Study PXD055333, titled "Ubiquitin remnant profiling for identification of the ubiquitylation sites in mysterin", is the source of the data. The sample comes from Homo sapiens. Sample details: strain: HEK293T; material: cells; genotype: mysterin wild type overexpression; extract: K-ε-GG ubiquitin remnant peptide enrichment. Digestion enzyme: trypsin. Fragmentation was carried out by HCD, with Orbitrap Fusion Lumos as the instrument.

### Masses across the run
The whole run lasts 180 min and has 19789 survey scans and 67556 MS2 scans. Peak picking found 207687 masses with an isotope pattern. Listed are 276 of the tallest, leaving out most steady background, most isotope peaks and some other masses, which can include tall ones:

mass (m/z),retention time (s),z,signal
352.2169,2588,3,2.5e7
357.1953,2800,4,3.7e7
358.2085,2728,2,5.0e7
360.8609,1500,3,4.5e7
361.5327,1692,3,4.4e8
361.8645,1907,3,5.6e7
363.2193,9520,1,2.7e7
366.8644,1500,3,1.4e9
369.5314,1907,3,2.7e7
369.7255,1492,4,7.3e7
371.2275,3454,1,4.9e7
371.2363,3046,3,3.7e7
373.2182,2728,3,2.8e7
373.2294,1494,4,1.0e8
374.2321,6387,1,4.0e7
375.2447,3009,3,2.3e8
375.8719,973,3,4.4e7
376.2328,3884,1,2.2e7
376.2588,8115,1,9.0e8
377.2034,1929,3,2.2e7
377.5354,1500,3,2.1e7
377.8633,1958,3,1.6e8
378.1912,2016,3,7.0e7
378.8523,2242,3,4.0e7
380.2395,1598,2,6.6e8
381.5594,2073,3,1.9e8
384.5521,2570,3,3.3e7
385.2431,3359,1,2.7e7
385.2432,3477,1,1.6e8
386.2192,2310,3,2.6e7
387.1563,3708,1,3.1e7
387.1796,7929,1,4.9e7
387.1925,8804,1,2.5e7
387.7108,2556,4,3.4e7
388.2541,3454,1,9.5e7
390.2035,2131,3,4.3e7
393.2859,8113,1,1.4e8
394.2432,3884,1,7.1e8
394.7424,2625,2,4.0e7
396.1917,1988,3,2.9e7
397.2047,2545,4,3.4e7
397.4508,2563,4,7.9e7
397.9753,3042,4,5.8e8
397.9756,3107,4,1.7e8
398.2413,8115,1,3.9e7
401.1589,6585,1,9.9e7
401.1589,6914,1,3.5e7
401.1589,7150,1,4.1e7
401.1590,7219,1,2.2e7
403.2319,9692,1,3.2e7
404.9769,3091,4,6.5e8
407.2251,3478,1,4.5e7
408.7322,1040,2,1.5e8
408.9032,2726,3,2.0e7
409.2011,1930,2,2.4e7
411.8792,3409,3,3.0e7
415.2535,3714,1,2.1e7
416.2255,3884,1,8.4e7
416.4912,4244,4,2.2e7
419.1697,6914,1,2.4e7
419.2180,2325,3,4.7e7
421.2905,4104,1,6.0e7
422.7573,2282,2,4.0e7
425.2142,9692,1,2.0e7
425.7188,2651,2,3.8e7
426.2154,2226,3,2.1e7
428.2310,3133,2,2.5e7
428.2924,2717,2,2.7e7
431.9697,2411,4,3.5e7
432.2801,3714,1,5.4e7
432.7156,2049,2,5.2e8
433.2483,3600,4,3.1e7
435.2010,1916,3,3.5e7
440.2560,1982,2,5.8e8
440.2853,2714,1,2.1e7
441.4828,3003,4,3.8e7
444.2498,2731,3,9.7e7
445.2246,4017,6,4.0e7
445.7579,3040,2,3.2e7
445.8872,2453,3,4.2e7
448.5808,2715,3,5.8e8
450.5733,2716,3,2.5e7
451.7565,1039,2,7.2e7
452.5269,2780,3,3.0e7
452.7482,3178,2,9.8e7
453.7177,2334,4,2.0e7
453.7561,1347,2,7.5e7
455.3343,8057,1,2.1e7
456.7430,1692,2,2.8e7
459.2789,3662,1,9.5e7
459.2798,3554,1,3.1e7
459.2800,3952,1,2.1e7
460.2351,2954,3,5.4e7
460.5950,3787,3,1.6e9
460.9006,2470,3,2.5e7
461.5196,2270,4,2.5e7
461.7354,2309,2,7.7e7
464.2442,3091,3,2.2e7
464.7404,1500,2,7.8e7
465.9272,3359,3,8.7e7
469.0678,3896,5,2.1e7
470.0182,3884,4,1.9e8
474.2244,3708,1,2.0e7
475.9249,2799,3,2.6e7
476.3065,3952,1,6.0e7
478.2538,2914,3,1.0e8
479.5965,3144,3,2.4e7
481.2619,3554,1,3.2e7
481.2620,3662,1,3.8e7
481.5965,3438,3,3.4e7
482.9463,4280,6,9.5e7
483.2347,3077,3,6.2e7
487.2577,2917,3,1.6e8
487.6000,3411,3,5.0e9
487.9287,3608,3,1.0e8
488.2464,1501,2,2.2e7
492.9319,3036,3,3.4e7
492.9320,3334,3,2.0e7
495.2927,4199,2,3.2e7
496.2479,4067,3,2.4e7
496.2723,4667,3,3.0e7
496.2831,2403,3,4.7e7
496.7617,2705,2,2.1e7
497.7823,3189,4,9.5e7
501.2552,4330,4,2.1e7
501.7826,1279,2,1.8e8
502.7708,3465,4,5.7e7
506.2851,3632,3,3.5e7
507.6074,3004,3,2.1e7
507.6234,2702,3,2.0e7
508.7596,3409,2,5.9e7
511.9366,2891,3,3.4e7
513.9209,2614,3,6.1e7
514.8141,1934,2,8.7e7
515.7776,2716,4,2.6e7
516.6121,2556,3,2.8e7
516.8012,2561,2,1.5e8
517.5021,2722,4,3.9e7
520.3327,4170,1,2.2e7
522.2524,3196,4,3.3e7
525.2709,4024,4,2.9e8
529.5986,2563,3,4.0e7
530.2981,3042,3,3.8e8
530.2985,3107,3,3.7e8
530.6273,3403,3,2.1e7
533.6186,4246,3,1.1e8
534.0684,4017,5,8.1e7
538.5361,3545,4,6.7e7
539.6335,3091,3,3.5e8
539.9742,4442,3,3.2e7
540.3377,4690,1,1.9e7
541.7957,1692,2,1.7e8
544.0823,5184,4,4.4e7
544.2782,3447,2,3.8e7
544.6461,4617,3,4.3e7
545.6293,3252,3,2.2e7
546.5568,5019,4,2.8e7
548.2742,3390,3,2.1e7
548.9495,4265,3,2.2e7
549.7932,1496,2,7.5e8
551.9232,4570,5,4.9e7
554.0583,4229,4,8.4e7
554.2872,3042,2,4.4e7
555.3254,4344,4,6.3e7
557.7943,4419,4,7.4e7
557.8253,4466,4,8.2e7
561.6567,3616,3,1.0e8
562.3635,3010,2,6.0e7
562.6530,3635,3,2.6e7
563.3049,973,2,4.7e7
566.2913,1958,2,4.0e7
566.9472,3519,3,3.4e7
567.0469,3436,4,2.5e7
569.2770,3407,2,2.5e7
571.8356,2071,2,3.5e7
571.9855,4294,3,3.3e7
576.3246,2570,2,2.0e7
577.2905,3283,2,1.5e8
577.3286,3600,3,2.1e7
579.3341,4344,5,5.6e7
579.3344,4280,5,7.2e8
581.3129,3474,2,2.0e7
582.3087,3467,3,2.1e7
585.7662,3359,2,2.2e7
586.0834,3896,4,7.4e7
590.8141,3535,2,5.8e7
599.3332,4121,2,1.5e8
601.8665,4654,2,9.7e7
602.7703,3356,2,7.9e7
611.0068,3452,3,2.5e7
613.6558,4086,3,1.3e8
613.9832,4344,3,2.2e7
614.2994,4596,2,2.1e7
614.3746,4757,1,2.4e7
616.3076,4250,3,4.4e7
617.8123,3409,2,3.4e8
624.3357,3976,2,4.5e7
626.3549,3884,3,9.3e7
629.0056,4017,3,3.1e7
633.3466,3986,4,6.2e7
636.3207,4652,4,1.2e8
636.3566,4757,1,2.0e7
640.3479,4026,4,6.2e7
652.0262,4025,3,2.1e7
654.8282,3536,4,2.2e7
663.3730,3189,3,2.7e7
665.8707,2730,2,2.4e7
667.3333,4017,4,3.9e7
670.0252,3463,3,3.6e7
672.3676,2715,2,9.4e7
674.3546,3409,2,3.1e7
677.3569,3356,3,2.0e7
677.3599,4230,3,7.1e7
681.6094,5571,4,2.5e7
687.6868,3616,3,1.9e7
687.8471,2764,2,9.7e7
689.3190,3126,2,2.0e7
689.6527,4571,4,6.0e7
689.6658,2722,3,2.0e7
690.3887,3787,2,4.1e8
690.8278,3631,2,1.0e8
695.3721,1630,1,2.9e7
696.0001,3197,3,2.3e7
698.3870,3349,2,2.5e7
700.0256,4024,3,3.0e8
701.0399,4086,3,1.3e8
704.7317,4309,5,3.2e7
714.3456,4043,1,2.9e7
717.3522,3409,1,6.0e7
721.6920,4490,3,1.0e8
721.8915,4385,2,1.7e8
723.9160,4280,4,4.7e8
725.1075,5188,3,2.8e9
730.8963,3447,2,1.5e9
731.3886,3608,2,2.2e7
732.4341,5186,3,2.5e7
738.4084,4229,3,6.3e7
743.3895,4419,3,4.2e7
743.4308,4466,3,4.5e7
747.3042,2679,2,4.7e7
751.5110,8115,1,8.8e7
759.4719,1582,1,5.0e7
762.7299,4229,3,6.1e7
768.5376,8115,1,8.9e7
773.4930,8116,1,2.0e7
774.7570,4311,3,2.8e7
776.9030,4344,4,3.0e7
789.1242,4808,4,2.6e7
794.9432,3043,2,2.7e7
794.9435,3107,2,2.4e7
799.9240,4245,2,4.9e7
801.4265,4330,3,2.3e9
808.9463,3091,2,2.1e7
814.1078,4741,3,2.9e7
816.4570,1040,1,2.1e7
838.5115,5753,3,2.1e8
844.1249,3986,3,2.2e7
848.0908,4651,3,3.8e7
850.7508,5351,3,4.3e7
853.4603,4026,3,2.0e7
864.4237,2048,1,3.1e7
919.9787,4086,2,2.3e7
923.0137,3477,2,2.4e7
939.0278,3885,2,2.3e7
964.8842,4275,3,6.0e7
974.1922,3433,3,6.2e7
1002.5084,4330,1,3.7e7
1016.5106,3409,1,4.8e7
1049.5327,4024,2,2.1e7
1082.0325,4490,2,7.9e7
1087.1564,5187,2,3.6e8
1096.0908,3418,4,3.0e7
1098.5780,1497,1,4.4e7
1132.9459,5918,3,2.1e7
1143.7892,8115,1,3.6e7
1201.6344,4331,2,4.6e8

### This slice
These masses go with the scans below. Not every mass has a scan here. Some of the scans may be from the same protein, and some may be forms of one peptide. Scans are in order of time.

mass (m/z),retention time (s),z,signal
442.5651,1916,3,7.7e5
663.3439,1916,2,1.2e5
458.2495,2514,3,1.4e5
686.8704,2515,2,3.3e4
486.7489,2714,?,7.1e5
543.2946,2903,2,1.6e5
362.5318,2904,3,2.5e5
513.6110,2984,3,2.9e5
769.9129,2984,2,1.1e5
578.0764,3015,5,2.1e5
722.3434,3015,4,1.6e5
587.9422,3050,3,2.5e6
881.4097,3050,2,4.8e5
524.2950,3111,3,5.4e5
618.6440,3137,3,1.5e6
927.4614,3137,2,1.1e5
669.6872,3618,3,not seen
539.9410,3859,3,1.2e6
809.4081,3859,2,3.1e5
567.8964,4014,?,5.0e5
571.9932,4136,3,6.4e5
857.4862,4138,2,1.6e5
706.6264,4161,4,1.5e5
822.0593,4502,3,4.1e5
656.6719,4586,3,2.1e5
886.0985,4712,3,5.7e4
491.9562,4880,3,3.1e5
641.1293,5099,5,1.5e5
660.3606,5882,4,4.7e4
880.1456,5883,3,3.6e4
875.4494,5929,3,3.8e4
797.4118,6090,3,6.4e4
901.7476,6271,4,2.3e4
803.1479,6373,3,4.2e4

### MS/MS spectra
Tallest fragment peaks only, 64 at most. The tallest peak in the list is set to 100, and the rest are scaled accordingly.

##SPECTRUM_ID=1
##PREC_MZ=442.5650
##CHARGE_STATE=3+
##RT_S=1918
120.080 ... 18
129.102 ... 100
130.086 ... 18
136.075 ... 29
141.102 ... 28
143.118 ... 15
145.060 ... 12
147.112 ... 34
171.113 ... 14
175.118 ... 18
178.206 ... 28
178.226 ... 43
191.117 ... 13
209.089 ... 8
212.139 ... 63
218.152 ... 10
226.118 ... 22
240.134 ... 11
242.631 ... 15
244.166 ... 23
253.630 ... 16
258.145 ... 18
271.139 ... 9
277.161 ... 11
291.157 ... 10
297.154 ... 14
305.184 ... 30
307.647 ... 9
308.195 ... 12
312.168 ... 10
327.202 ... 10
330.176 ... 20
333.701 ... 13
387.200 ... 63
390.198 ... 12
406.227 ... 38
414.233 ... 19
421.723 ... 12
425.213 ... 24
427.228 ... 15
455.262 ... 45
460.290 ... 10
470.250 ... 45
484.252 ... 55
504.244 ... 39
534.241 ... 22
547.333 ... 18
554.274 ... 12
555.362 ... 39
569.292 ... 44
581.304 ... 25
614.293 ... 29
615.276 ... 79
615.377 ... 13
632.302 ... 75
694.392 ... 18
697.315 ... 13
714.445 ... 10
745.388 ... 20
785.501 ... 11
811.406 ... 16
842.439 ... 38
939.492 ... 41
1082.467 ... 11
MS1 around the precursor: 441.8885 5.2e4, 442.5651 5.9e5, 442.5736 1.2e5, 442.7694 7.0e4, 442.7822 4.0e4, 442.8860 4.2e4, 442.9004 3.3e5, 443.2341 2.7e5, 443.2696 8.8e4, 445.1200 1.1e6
Assignment: SGK[GG]PPLQNNEK
Match confidence: almost certain
Identified fragments: y1-H2O = 129.102, y5-NH3 = 615.276, y5 = 632.302, b3 = 387.200, b4 = 484.252, y8²⁺ = 470.250, y8 = 939.492, y4 = 504.244, y7 = 842.439, y1 = 147.112, y5-H2O = 614.293, b5 = 581.304, y6 = 745.388, y2-H2O = 258.145, y1-NH3 = 130.086, b6 = 694.392, b4²⁺ = 242.631, y3 = 390.198, int PPL = 308.195, y7²⁺ = 421.723, b2 = 145.060, b5²⁺ = 291.157, y5-H2O²⁺ = 307.647

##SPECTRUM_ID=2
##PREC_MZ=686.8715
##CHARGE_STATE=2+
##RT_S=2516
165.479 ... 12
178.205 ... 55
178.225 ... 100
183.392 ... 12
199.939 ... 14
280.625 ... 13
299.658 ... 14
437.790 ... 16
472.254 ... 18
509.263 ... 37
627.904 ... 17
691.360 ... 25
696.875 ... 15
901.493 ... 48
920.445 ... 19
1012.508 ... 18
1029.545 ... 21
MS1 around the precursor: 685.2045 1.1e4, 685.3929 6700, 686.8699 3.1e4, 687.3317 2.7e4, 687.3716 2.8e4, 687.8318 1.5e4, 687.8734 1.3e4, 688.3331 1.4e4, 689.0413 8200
Assignment: TK[GG]QPIPAAYNR
Match confidence: highly likely
Identified fragments: y8 = 901.493, y6 = 691.360, y9 = 1029.545, y9-NH3 = 1012.508, b3 = 472.254

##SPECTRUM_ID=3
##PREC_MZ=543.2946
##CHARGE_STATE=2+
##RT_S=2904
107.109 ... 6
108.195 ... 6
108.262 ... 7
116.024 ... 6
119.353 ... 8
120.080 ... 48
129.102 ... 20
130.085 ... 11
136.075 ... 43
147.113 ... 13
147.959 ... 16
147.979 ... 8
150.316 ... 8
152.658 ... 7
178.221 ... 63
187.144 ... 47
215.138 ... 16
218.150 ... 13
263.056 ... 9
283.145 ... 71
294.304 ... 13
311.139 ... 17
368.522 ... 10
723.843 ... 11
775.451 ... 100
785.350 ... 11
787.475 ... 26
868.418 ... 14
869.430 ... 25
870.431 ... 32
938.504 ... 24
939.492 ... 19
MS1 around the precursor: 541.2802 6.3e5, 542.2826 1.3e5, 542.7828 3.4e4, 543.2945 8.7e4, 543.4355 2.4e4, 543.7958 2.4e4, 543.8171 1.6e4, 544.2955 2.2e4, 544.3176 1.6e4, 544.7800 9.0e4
Assignment: FYAK[GG]MLAK
Match confidence: almost certain
Identified fragments: y6 = 775.451, a2 = 283.145, imm(F) = 120.080, imm(Y) = 136.075, y1-H2O = 129.102, b2 = 311.139, y1 = 147.113, y2 = 218.150, y1-NH3 = 130.085

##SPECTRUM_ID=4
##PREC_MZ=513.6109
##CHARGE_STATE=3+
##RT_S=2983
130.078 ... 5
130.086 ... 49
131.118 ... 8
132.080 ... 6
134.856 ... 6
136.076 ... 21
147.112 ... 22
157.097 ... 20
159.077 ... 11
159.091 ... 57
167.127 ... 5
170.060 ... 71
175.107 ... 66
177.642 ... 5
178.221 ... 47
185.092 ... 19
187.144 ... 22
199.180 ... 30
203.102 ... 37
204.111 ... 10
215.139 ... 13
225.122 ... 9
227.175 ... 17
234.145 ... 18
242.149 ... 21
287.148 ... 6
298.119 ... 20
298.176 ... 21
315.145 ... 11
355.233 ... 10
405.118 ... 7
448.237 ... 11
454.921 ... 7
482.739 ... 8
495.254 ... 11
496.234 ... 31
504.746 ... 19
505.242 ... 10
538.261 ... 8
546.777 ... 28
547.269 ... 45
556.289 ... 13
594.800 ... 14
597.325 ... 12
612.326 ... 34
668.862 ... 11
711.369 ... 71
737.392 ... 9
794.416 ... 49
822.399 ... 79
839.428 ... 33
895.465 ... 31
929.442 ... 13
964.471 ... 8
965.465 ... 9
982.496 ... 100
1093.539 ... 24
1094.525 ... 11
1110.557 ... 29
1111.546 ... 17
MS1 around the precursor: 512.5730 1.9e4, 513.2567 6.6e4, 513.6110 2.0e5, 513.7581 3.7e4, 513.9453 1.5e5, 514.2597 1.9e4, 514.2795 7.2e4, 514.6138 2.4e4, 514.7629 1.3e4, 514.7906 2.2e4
Assignment: TTILQSTGK[GG]NFSK
Match confidence: almost certain
Identified fragments: y8 = 982.496, a2 = 175.107, y6 = 794.416, y1-NH3 = 130.086, y9-NH3²⁺ = 547.269, b2 = 203.102, y10²⁺ = 612.326, y7 = 895.465, int IL-CO = 199.180, y9 = 1110.557, y9-H2O²⁺ = 546.777, y9-NH3 = 1093.539, y1 = 147.112, int TI-CO = 187.144, b3-H2O = 298.176, int LQ = 242.149, b2-H2O = 185.092, y2 = 234.145, int IL = 227.175, int TI = 215.139, y4 = 495.254, y11²⁺ = 668.862, y7²⁺ = 448.237, int TG = 159.077, int ILQ = 355.233, y5 = 737.392, y8-NH3 = 965.465, y8-H2O = 964.471, y8-H2O²⁺ = 482.739

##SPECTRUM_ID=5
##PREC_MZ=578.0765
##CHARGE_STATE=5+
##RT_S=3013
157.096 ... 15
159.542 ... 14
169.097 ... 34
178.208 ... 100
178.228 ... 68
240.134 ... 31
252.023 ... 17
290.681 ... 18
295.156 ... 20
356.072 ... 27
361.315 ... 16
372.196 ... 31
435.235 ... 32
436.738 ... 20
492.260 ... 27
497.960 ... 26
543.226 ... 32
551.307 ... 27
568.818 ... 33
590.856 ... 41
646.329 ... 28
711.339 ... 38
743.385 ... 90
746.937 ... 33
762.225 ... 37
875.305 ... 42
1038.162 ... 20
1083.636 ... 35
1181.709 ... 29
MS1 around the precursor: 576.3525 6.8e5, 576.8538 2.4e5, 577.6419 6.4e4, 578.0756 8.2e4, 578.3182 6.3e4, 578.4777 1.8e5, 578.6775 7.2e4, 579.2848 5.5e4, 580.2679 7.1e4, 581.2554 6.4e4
Assignment: VGNDTHC[Carbamidomethyl]QPTK[GG]IGC[Carbamidomethyl]NHPLPGPGPYR
Match confidence: highly likely
Identified fragments: y7 = 743.385, y13²⁺ = 711.339, y3 = 435.235, y7²⁺ = 372.196, y6 = 646.329, y4 = 492.260, y5²⁺ = 295.156, b2 = 157.096

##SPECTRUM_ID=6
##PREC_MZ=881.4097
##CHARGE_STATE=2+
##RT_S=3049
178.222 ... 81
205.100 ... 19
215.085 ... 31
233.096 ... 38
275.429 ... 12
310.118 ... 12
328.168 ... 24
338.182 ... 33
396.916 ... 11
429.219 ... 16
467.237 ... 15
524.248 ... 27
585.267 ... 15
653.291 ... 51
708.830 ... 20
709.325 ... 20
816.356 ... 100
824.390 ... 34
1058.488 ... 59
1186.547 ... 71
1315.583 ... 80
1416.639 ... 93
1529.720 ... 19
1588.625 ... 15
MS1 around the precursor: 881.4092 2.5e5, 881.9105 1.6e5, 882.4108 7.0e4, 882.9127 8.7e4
Assignment: MTITEQK[GG]YEGEYR
Match confidence: almost certain
Identified fragments: y6 = 816.356, y10 = 1416.639, y9 = 1315.583, y8 = 1186.547, y7 = 1058.488, y5 = 653.291, b2 = 233.096, y2 = 338.182, b2-H2O = 215.085, y4 = 524.248, b3-H2O = 328.168, y10²⁺ = 708.830, a2 = 205.100, y11 = 1529.720, b4-H2O = 429.219, y8-NH3²⁺ = 585.267

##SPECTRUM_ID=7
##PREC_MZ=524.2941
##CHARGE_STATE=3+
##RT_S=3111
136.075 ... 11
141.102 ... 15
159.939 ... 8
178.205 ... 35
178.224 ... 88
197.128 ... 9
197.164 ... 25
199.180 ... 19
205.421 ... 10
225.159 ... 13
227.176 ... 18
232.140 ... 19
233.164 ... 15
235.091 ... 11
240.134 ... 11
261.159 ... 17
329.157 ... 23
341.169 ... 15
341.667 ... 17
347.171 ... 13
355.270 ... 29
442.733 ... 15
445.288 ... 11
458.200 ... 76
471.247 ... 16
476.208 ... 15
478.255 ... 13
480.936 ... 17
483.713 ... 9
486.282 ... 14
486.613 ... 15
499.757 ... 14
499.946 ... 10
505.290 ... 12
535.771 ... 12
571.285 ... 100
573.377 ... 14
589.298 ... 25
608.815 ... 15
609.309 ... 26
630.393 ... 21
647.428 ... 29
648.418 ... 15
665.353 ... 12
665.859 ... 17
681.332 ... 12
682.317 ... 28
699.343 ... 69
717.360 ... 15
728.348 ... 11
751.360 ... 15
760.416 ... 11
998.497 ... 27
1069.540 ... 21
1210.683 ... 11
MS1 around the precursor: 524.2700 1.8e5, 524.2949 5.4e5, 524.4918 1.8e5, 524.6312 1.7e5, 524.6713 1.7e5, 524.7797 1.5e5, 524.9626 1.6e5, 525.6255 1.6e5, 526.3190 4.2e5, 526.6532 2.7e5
Assignment: no reliable match

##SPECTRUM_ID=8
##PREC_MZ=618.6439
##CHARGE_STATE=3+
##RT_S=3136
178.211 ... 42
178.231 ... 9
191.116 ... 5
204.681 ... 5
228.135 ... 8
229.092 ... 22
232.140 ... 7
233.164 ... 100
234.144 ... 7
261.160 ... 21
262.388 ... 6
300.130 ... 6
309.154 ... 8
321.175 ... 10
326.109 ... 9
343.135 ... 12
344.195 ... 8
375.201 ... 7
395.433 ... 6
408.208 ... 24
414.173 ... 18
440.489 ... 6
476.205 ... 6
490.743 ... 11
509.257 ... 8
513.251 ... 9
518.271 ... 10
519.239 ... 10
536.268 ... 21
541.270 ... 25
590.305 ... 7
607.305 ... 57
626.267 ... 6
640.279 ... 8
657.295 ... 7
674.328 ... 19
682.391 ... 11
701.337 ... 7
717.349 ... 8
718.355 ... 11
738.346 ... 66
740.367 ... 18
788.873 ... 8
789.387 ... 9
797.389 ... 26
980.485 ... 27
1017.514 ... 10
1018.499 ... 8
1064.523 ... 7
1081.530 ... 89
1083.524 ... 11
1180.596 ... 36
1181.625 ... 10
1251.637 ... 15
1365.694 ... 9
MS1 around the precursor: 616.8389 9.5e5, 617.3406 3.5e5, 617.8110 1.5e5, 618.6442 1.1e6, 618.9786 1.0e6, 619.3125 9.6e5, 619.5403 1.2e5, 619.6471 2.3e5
Assignment: FINNNAVTK[GG]MAQSSSK
Match confidence: almost certain
Identified fragments: a2 = 233.164, y9 = 1081.530, y7 = 738.346, y6 = 607.305, y10 = 1180.596, y8 = 980.485, y14²⁺ = 797.389, y9²⁺ = 541.270, y4 = 408.208, int NN = 229.092, b2 = 261.160, y5 = 536.268, b6 = 674.328, int NNNA = 414.173, y13²⁺ = 740.367, y11 = 1251.637, int NNN = 343.135, y8²⁺ = 490.743, y3 = 321.175, y5-NH3 = 519.239, y12 = 1365.694, y14-NH3²⁺ = 788.873, int IN = 228.135, int TK[GG] = 344.195, b6-NH3 = 657.295, y2 = 234.144, b3 = 375.201, int NNA = 300.130

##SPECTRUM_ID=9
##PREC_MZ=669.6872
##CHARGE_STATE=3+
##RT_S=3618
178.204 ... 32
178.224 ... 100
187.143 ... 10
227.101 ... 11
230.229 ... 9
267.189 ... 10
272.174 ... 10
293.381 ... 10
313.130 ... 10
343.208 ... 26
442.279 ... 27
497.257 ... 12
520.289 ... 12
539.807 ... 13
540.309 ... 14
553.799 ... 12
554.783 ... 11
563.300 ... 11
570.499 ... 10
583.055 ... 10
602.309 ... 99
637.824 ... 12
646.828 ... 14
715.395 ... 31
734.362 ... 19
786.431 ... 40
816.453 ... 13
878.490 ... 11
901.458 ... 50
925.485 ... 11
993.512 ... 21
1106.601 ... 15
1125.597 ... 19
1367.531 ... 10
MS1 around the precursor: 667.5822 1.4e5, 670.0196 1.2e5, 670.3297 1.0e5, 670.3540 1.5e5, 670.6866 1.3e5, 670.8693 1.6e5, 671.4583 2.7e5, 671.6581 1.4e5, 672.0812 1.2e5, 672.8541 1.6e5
Assignment: LGVHTK[GG]GADIDALC[Carbamidomethyl]VAPR
Match confidence: almost certain
Identified fragments: y5 = 602.309, y8 = 901.458, y7 = 786.431, y6 = 715.395, y4 = 442.279, y3 = 343.208, b9 = 993.512, b10 = 1106.601, b12²⁺ = 646.828, b10²⁺ = 553.799, b9²⁺ = 497.257, b12-H2O²⁺ = 637.824, b8 = 878.490, y2 = 272.174

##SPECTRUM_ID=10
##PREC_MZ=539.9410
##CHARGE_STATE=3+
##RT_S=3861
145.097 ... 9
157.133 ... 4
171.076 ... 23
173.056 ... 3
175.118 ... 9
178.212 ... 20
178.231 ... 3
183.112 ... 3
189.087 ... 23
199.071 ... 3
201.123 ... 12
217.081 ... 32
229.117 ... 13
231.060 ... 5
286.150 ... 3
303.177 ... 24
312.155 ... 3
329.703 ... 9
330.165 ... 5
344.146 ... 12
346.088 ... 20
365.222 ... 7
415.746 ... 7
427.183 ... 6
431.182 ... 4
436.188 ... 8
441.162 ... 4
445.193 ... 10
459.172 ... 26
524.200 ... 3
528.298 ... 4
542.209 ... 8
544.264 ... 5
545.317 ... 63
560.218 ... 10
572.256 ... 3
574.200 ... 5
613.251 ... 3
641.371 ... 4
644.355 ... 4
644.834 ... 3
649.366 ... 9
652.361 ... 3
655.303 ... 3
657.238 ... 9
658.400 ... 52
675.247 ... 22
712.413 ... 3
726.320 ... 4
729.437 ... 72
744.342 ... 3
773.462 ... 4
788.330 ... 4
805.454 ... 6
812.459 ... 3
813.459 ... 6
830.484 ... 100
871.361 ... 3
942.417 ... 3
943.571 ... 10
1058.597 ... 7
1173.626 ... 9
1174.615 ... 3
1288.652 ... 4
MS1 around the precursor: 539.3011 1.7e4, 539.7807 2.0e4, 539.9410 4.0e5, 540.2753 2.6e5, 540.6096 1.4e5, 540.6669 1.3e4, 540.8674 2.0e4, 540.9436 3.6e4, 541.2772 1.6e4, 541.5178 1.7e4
Assignment: TDLDDDITALK[GG]QR
Match confidence: almost certain
Identified fragments: y6 = 830.484, y5 = 729.437, y3 = 545.317, y4 = 658.400, b2 = 217.081, int DLDD = 459.172, y2 = 303.177, a2 = 189.087, b6 = 675.247, int DDD = 346.088, int DL = 229.117, int DL-CO = 201.123, int DLD = 344.146, y7 = 943.571, b4 = 445.193, b5 = 560.218, y1 = 175.118, y4²⁺ = 329.703, b6-H2O = 657.238, y9 = 1173.626, b5-H2O = 542.209, y8 = 1058.597, y6²⁺ = 415.746, y5²⁺ = 365.222, y6-NH3 = 813.459, b4-H2O = 427.183, b3 = 330.165, int DD = 231.060, b7 = 788.330, y4-NH3 = 641.371, y10 = 1288.652, y5-NH3 = 712.413, b8-H2O = 871.361, y10²⁺ = 644.834, b2-H2O = 199.071, b3-H2O = 312.155, y2-NH3 = 286.150

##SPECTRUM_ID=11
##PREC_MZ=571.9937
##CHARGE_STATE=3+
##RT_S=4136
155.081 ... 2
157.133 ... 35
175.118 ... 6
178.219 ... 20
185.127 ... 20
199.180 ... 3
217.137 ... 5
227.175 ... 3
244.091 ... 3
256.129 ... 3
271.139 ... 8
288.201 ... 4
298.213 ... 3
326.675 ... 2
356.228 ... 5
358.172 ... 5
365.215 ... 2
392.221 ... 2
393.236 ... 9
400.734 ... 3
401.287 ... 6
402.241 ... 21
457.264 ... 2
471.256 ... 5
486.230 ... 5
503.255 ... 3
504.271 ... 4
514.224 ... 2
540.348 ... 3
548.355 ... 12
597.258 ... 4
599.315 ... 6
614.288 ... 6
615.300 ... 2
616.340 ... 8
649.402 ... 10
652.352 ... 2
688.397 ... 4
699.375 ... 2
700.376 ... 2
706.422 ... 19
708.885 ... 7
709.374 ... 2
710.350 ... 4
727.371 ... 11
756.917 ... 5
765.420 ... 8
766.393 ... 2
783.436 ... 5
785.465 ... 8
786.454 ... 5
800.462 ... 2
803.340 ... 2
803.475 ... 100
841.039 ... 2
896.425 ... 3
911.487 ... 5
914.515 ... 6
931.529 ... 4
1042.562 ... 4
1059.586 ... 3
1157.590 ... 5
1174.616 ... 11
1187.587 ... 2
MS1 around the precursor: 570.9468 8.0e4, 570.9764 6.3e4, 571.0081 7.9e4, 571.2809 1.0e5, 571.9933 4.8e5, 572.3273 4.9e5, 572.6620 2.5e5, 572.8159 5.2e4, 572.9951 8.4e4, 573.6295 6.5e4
Assignment: ALLK[GG]DQQPGTFLLR
Match confidence: almost certain
Identified fragments: y7 = 803.475, a2 = 157.133, y7²⁺ = 402.241, b2 = 185.127, y6 = 706.422, y4 = 548.355, y10 = 1174.616, y5 = 649.402, y7-H2O²⁺ = 393.236, y12²⁺ = 765.420, y7-H2O = 785.465, y11²⁺ = 708.885, y3 = 401.287, y8-NH3 = 914.515, int K[GG]DQQ = 614.288, y1 = 175.118, int LK[GG]DQ = 599.315, int LK[GG] = 356.228, b6 = 783.436, int K[GG]D = 358.172, y7-NH3 = 786.454, y10-NH3 = 1157.590, int K[GG]DQ = 486.230, int LK[GG]D = 471.256, b7 = 911.487, y12-NH3²⁺ = 756.917, y8 = 931.529, y9-NH3 = 1042.562, y2 = 288.201, int DQ = 244.091, b3 = 298.213, int LL-CO = 199.180, int PGT = 256.129, int LL = 227.175, b4 = 540.348, y9 = 1059.586, y11-NH3²⁺ = 700.376, y8-H2O²⁺ = 457.264, int PG = 155.081, b6²⁺ = 392.221

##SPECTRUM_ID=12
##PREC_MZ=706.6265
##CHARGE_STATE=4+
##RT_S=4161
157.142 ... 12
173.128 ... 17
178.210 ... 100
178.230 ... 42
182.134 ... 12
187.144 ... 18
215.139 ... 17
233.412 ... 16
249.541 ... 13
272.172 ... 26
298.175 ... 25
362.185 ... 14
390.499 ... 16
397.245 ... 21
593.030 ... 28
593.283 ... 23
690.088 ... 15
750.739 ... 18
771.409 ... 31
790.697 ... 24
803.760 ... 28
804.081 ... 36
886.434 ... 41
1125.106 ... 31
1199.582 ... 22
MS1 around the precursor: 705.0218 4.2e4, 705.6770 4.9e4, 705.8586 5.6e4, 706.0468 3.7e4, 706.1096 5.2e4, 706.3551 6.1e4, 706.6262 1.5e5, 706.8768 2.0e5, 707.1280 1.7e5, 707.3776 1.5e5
Assignment: LTTVC[Carbamidomethyl]PTVKPQTQGLAK[GG]DAWEIPR
Match confidence: more likely than not
Alternatives: LTTVC[Carbamidomethyl]PTVK[GG]PQTQGLAKDAWEIPR - less likely
Same sequence; the site is what is uncertain.
Identified fragments (first sequence): y7 = 886.434, y6 = 771.409, y19²⁺ = 1125.106, y20³⁺ = 803.760, y2 = 272.172, b3-H2O = 298.175, b4-H2O = 397.245, a2 = 187.144, b2 = 215.139

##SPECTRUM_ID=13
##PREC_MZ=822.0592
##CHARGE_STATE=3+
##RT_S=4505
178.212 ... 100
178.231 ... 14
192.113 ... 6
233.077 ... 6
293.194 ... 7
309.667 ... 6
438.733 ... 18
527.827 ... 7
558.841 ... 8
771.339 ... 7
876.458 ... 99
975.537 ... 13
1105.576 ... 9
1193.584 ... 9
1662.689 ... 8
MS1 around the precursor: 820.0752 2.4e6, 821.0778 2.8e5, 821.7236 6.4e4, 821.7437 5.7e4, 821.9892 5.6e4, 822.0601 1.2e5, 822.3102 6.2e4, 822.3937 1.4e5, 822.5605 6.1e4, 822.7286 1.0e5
Assignment: TPAQEC[Carbamidomethyl]K[GG]PADFEVPETFLNR picked at isotope +1
Match confidence: about even
Identified fragments: y7 = 876.458, y7²⁺ = 438.733, y8 = 975.537

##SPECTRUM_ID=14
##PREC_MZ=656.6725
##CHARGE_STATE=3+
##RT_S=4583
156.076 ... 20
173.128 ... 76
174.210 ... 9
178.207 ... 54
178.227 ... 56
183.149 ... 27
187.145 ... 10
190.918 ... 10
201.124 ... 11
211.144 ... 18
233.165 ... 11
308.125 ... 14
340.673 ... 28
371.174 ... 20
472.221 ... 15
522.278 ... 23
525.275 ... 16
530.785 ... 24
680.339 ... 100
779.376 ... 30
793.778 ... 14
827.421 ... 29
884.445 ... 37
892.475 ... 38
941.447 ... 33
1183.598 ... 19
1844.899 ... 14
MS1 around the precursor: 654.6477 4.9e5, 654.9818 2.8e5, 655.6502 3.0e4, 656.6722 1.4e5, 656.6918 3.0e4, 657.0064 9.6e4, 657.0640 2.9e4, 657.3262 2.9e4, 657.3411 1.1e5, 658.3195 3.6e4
Assignment: unassigned

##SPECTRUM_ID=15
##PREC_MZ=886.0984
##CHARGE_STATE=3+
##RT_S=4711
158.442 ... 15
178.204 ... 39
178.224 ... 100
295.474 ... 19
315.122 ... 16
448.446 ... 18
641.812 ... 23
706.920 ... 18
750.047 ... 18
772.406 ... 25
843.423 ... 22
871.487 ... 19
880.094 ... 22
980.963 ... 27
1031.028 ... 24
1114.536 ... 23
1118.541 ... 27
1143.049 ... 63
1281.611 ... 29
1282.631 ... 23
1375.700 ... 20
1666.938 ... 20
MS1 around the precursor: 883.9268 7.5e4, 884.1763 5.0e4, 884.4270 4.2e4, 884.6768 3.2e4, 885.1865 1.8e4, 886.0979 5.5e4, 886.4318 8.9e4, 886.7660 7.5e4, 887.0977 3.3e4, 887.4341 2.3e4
Assignment: no peptide assigned

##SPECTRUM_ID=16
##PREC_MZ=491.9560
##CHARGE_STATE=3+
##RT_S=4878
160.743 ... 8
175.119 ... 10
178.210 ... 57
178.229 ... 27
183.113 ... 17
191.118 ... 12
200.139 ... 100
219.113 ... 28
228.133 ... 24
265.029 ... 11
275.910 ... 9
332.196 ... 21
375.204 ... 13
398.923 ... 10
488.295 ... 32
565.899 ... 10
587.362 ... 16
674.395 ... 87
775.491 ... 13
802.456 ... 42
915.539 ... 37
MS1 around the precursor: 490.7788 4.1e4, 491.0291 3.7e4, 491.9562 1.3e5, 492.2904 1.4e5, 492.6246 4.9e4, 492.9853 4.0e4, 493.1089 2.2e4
Assignment: NIFAILQSVK[GG]AR
Match confidence: almost certain
Identified fragments: a2 = 200.139, y5 = 674.395, y6 = 802.456, y7 = 915.539, y3 = 488.295, int FA = 219.113, b2 = 228.133, int IFA = 332.196, y4 = 587.362, b3 = 375.204, int FA-CO = 191.118, y1 = 175.119

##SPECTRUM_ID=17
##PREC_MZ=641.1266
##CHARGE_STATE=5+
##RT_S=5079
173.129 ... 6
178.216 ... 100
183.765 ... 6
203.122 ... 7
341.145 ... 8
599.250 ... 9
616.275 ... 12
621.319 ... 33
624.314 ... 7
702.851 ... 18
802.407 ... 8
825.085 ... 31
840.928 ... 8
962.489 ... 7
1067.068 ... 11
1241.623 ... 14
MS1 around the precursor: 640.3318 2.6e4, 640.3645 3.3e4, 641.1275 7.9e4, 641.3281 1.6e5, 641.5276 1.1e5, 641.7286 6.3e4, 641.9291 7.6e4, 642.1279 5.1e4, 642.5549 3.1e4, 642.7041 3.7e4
Assignment: VMAAENIPENPLK[GG]YLYPNIDKDHAFGK
Match confidence: highly likely
Identified fragments: y11²⁺ = 621.319, y20³⁺ = 825.085, y12²⁺ = 702.851, y11 = 1241.623, b6 = 616.275, y17²⁺ = 1067.068, b6-NH3 = 599.250, y14²⁺ = 840.928, int PEN = 341.145, y7 = 802.407, a2 = 203.122

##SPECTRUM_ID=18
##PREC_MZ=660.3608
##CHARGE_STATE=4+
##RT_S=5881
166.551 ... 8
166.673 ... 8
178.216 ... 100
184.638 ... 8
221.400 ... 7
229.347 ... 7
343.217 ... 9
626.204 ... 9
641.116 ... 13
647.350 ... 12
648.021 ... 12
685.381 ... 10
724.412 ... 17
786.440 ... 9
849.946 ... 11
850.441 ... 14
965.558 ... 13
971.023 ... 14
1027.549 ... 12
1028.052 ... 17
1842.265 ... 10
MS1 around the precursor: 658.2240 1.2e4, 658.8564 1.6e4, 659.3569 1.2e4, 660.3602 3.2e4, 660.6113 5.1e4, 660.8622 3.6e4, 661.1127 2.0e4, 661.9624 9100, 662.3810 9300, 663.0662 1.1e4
Assignment: GISDLVLK[GG]EYLDNVQLGHILER
Match confidence: highly likely
Identified fragments: y16²⁺ iso1 = 1028.052, y6 = 724.412, y15²⁺ = 971.023, y14²⁺ iso1 = 850.441, y8 = 965.558, y11²⁺ = 647.350, y16²⁺ = 1027.549, y14²⁺ = 849.946, y16³⁺ = 685.381

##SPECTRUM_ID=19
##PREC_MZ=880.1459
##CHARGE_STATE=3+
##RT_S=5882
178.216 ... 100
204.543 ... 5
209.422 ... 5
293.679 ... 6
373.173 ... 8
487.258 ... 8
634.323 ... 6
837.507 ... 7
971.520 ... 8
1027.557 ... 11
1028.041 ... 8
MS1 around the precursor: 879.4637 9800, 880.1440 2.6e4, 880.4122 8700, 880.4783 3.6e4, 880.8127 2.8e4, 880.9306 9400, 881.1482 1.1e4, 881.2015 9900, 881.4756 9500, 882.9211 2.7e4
Assignment: GISDLVLK[GG]EYLDNVQLGHILER
Match confidence: about even
Identified fragments: y16²⁺ = 1027.557, b4 = 373.173, y7 = 837.507

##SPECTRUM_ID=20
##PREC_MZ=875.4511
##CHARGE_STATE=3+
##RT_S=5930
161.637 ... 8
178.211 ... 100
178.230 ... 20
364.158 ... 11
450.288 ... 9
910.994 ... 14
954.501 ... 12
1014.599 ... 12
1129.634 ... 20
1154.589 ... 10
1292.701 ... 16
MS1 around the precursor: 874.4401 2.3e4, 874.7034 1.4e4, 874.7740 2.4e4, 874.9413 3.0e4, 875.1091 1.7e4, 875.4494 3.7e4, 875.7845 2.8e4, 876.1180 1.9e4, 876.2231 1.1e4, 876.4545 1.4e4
Assignment: GGNYAVELVNDSLYDWNVK[GG]LLK
Match confidence: about even
Identified fragments: y8 = 1129.634, y9 = 1292.701, y14²⁺ = 910.994, y7 = 1014.599

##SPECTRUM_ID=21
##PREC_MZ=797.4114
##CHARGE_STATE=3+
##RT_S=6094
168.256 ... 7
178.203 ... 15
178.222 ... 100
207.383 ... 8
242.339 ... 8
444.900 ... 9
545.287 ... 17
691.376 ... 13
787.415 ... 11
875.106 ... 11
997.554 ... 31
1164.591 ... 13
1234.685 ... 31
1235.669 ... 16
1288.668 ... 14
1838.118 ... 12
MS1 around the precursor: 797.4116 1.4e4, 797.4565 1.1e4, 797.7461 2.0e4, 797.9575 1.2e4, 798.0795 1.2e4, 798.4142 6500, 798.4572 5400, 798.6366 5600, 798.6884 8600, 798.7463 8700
Assignment: TGSEMLQELLGFSPLK[GG]PLC[Carbamidomethyl]R
Match confidence: about even
Identified fragments: y7 = 997.554, y4 = 545.287, y10 = 1288.668, y5 = 787.415

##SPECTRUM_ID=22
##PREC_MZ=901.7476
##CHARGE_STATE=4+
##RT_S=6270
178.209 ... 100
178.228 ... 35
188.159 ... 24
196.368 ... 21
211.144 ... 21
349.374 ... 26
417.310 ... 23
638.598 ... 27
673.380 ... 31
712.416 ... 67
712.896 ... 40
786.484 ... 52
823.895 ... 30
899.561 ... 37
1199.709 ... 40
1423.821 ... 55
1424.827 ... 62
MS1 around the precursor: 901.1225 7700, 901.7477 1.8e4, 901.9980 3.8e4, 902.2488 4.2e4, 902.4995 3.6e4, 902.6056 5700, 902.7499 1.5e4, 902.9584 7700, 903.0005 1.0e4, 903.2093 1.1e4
Assignment: TM[Oxidation]VSQQEK[GG]GIEGVQVIPLIPGAGEIIIADNIIK
Match confidence: about even
Identified fragments: y14²⁺ = 712.416, y14 iso1 = 1424.827, y14 = 1423.821, y7 = 786.484, y8 = 899.561

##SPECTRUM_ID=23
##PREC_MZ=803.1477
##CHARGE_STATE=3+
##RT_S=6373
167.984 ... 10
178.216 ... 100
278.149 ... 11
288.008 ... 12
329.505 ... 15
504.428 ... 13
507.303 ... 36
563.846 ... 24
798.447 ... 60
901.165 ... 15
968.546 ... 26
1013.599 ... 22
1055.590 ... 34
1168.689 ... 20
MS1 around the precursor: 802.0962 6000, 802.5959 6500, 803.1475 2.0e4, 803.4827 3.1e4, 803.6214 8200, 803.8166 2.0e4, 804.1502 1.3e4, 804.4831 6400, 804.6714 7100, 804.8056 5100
Assignment: IK[GG]TTVLTAALLLSGIPAEVINR
Match confidence: highly likely
Identified fragments: y7 = 798.447, b9²⁺ = 507.303, y10 = 1055.590, y9 = 968.546, b10²⁺ = 563.846, b9 = 1013.599

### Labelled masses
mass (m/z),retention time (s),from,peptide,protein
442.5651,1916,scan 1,SGK[GG]PPLQNNEK,ABCD3
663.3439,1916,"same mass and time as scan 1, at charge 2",SGK[GG]PPLQNNEK,ABCD3
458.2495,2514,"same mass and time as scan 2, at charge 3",TK[GG]QPIPAAYNR,CDC73
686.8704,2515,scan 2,TK[GG]QPIPAAYNR,CDC73
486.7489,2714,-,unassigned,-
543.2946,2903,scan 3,FYAK[GG]MLAK,CUL1
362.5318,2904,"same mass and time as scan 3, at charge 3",FYAK[GG]MLAK,CUL1
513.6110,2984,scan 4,TTILQSTGK[GG]NFSK,CDC73
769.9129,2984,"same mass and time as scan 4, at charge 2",TTILQSTGK[GG]NFSK,CDC73
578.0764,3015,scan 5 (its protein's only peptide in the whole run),VGNDTHC[Carbamidomethyl]QPTK[GG]IGC[Carbamidomethyl]NHPLPGPGPYR,UPK3BL1 (rests on one peptide)
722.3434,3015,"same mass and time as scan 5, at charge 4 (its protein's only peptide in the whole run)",VGNDTHC[Carbamidomethyl]QPTK[GG]IGC[Carbamidomethyl]NHPLPGPGPYR,UPK3BL1 (rests on one peptide)
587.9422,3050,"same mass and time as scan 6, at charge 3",MTITEQK[GG]YEGEYR,ABCD3
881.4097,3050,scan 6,MTITEQK[GG]YEGEYR,ABCD3
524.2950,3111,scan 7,unassigned,-
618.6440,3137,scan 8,FINNNAVTK[GG]MAQSSSK,CUL1
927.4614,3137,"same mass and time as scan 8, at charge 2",FINNNAVTK[GG]MAQSSSK,CUL1
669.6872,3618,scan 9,LGVHTK[GG]GADIDALC[Carbamidomethyl]VAPR,PAPOLA (or a close relative)
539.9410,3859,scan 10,TDLDDDITALK[GG]QR,CDC73
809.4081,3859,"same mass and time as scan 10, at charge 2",TDLDDDITALK[GG]QR,CDC73
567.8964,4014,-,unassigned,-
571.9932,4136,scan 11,ALLK[GG]DQQPGTFLLR,STAT1
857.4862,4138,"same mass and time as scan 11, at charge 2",ALLK[GG]DQQPGTFLLR,STAT1
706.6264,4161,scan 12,LTTVC[Carbamidomethyl]PTVKPQTQGLAK[GG]DAWEIPR (site uncertain),YES1
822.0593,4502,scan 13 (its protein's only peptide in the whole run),TPAQEC[Carbamidomethyl]K[GG]PADFEVPETFLNR picked at isotope +1 (uncertain),"NOP9, if the peptide is right (rests on one peptide)"
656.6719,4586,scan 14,unassigned,-
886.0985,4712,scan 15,unassigned,-
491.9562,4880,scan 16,NIFAILQSVK[GG]AR,CDC73
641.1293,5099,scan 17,VMAAENIPENPLK[GG]YLYPNIDKDHAFGK,STAT1
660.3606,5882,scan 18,GISDLVLK[GG]EYLDNVQLGHILER,ABCD3
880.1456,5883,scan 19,GISDLVLK[GG]EYLDNVQLGHILER (uncertain),"ABCD3, if the peptide is right"
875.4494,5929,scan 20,GGNYAVELVNDSLYDWNVK[GG]LLK (uncertain),"UBE2Q1, if the peptide is right"
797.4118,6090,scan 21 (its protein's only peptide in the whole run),TGSEMLQELLGFSPLK[GG]PLC[Carbamidomethyl]R (uncertain),"NOP9, if the peptide is right (rests on one peptide)"
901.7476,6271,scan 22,TM[Oxidation]VSQQEK[GG]GIEGVQVIPLIPGAGEIIIADNIIK (uncertain),"ABCD3, if the peptide is right"
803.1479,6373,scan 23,IK[GG]TTVLTAALLLSGIPAEVINR,CAMLG

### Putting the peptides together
- Scans 1, 6 and 18: 3 peptides of ATP-binding cassette sub-family D member 3 (ABCD3, P28288). These scans cover residues 40-50, 254-266 and 536-557 of its 659 residues. Scans 19 and 22 may belong here too.
- Scans 2, 4, 10 and 16: 4 peptides of Parafibromin (CDC73, Q6P1J9). These scans cover residues 199-211, 235-259 and 282-292 of its 531 residues.
- Scans 3 and 8: 2 peptides of Cullin-1 (CUL1, Q13616). These scans cover residues 402-417 and 465-472 of its 776 residues.
- Scans 11 and 17: 2 peptides of Signal transducer and activator of transcription 1-alpha/beta (STAT1, P42224). These scans cover residues 589-602 and 653-679 of its 750 residues.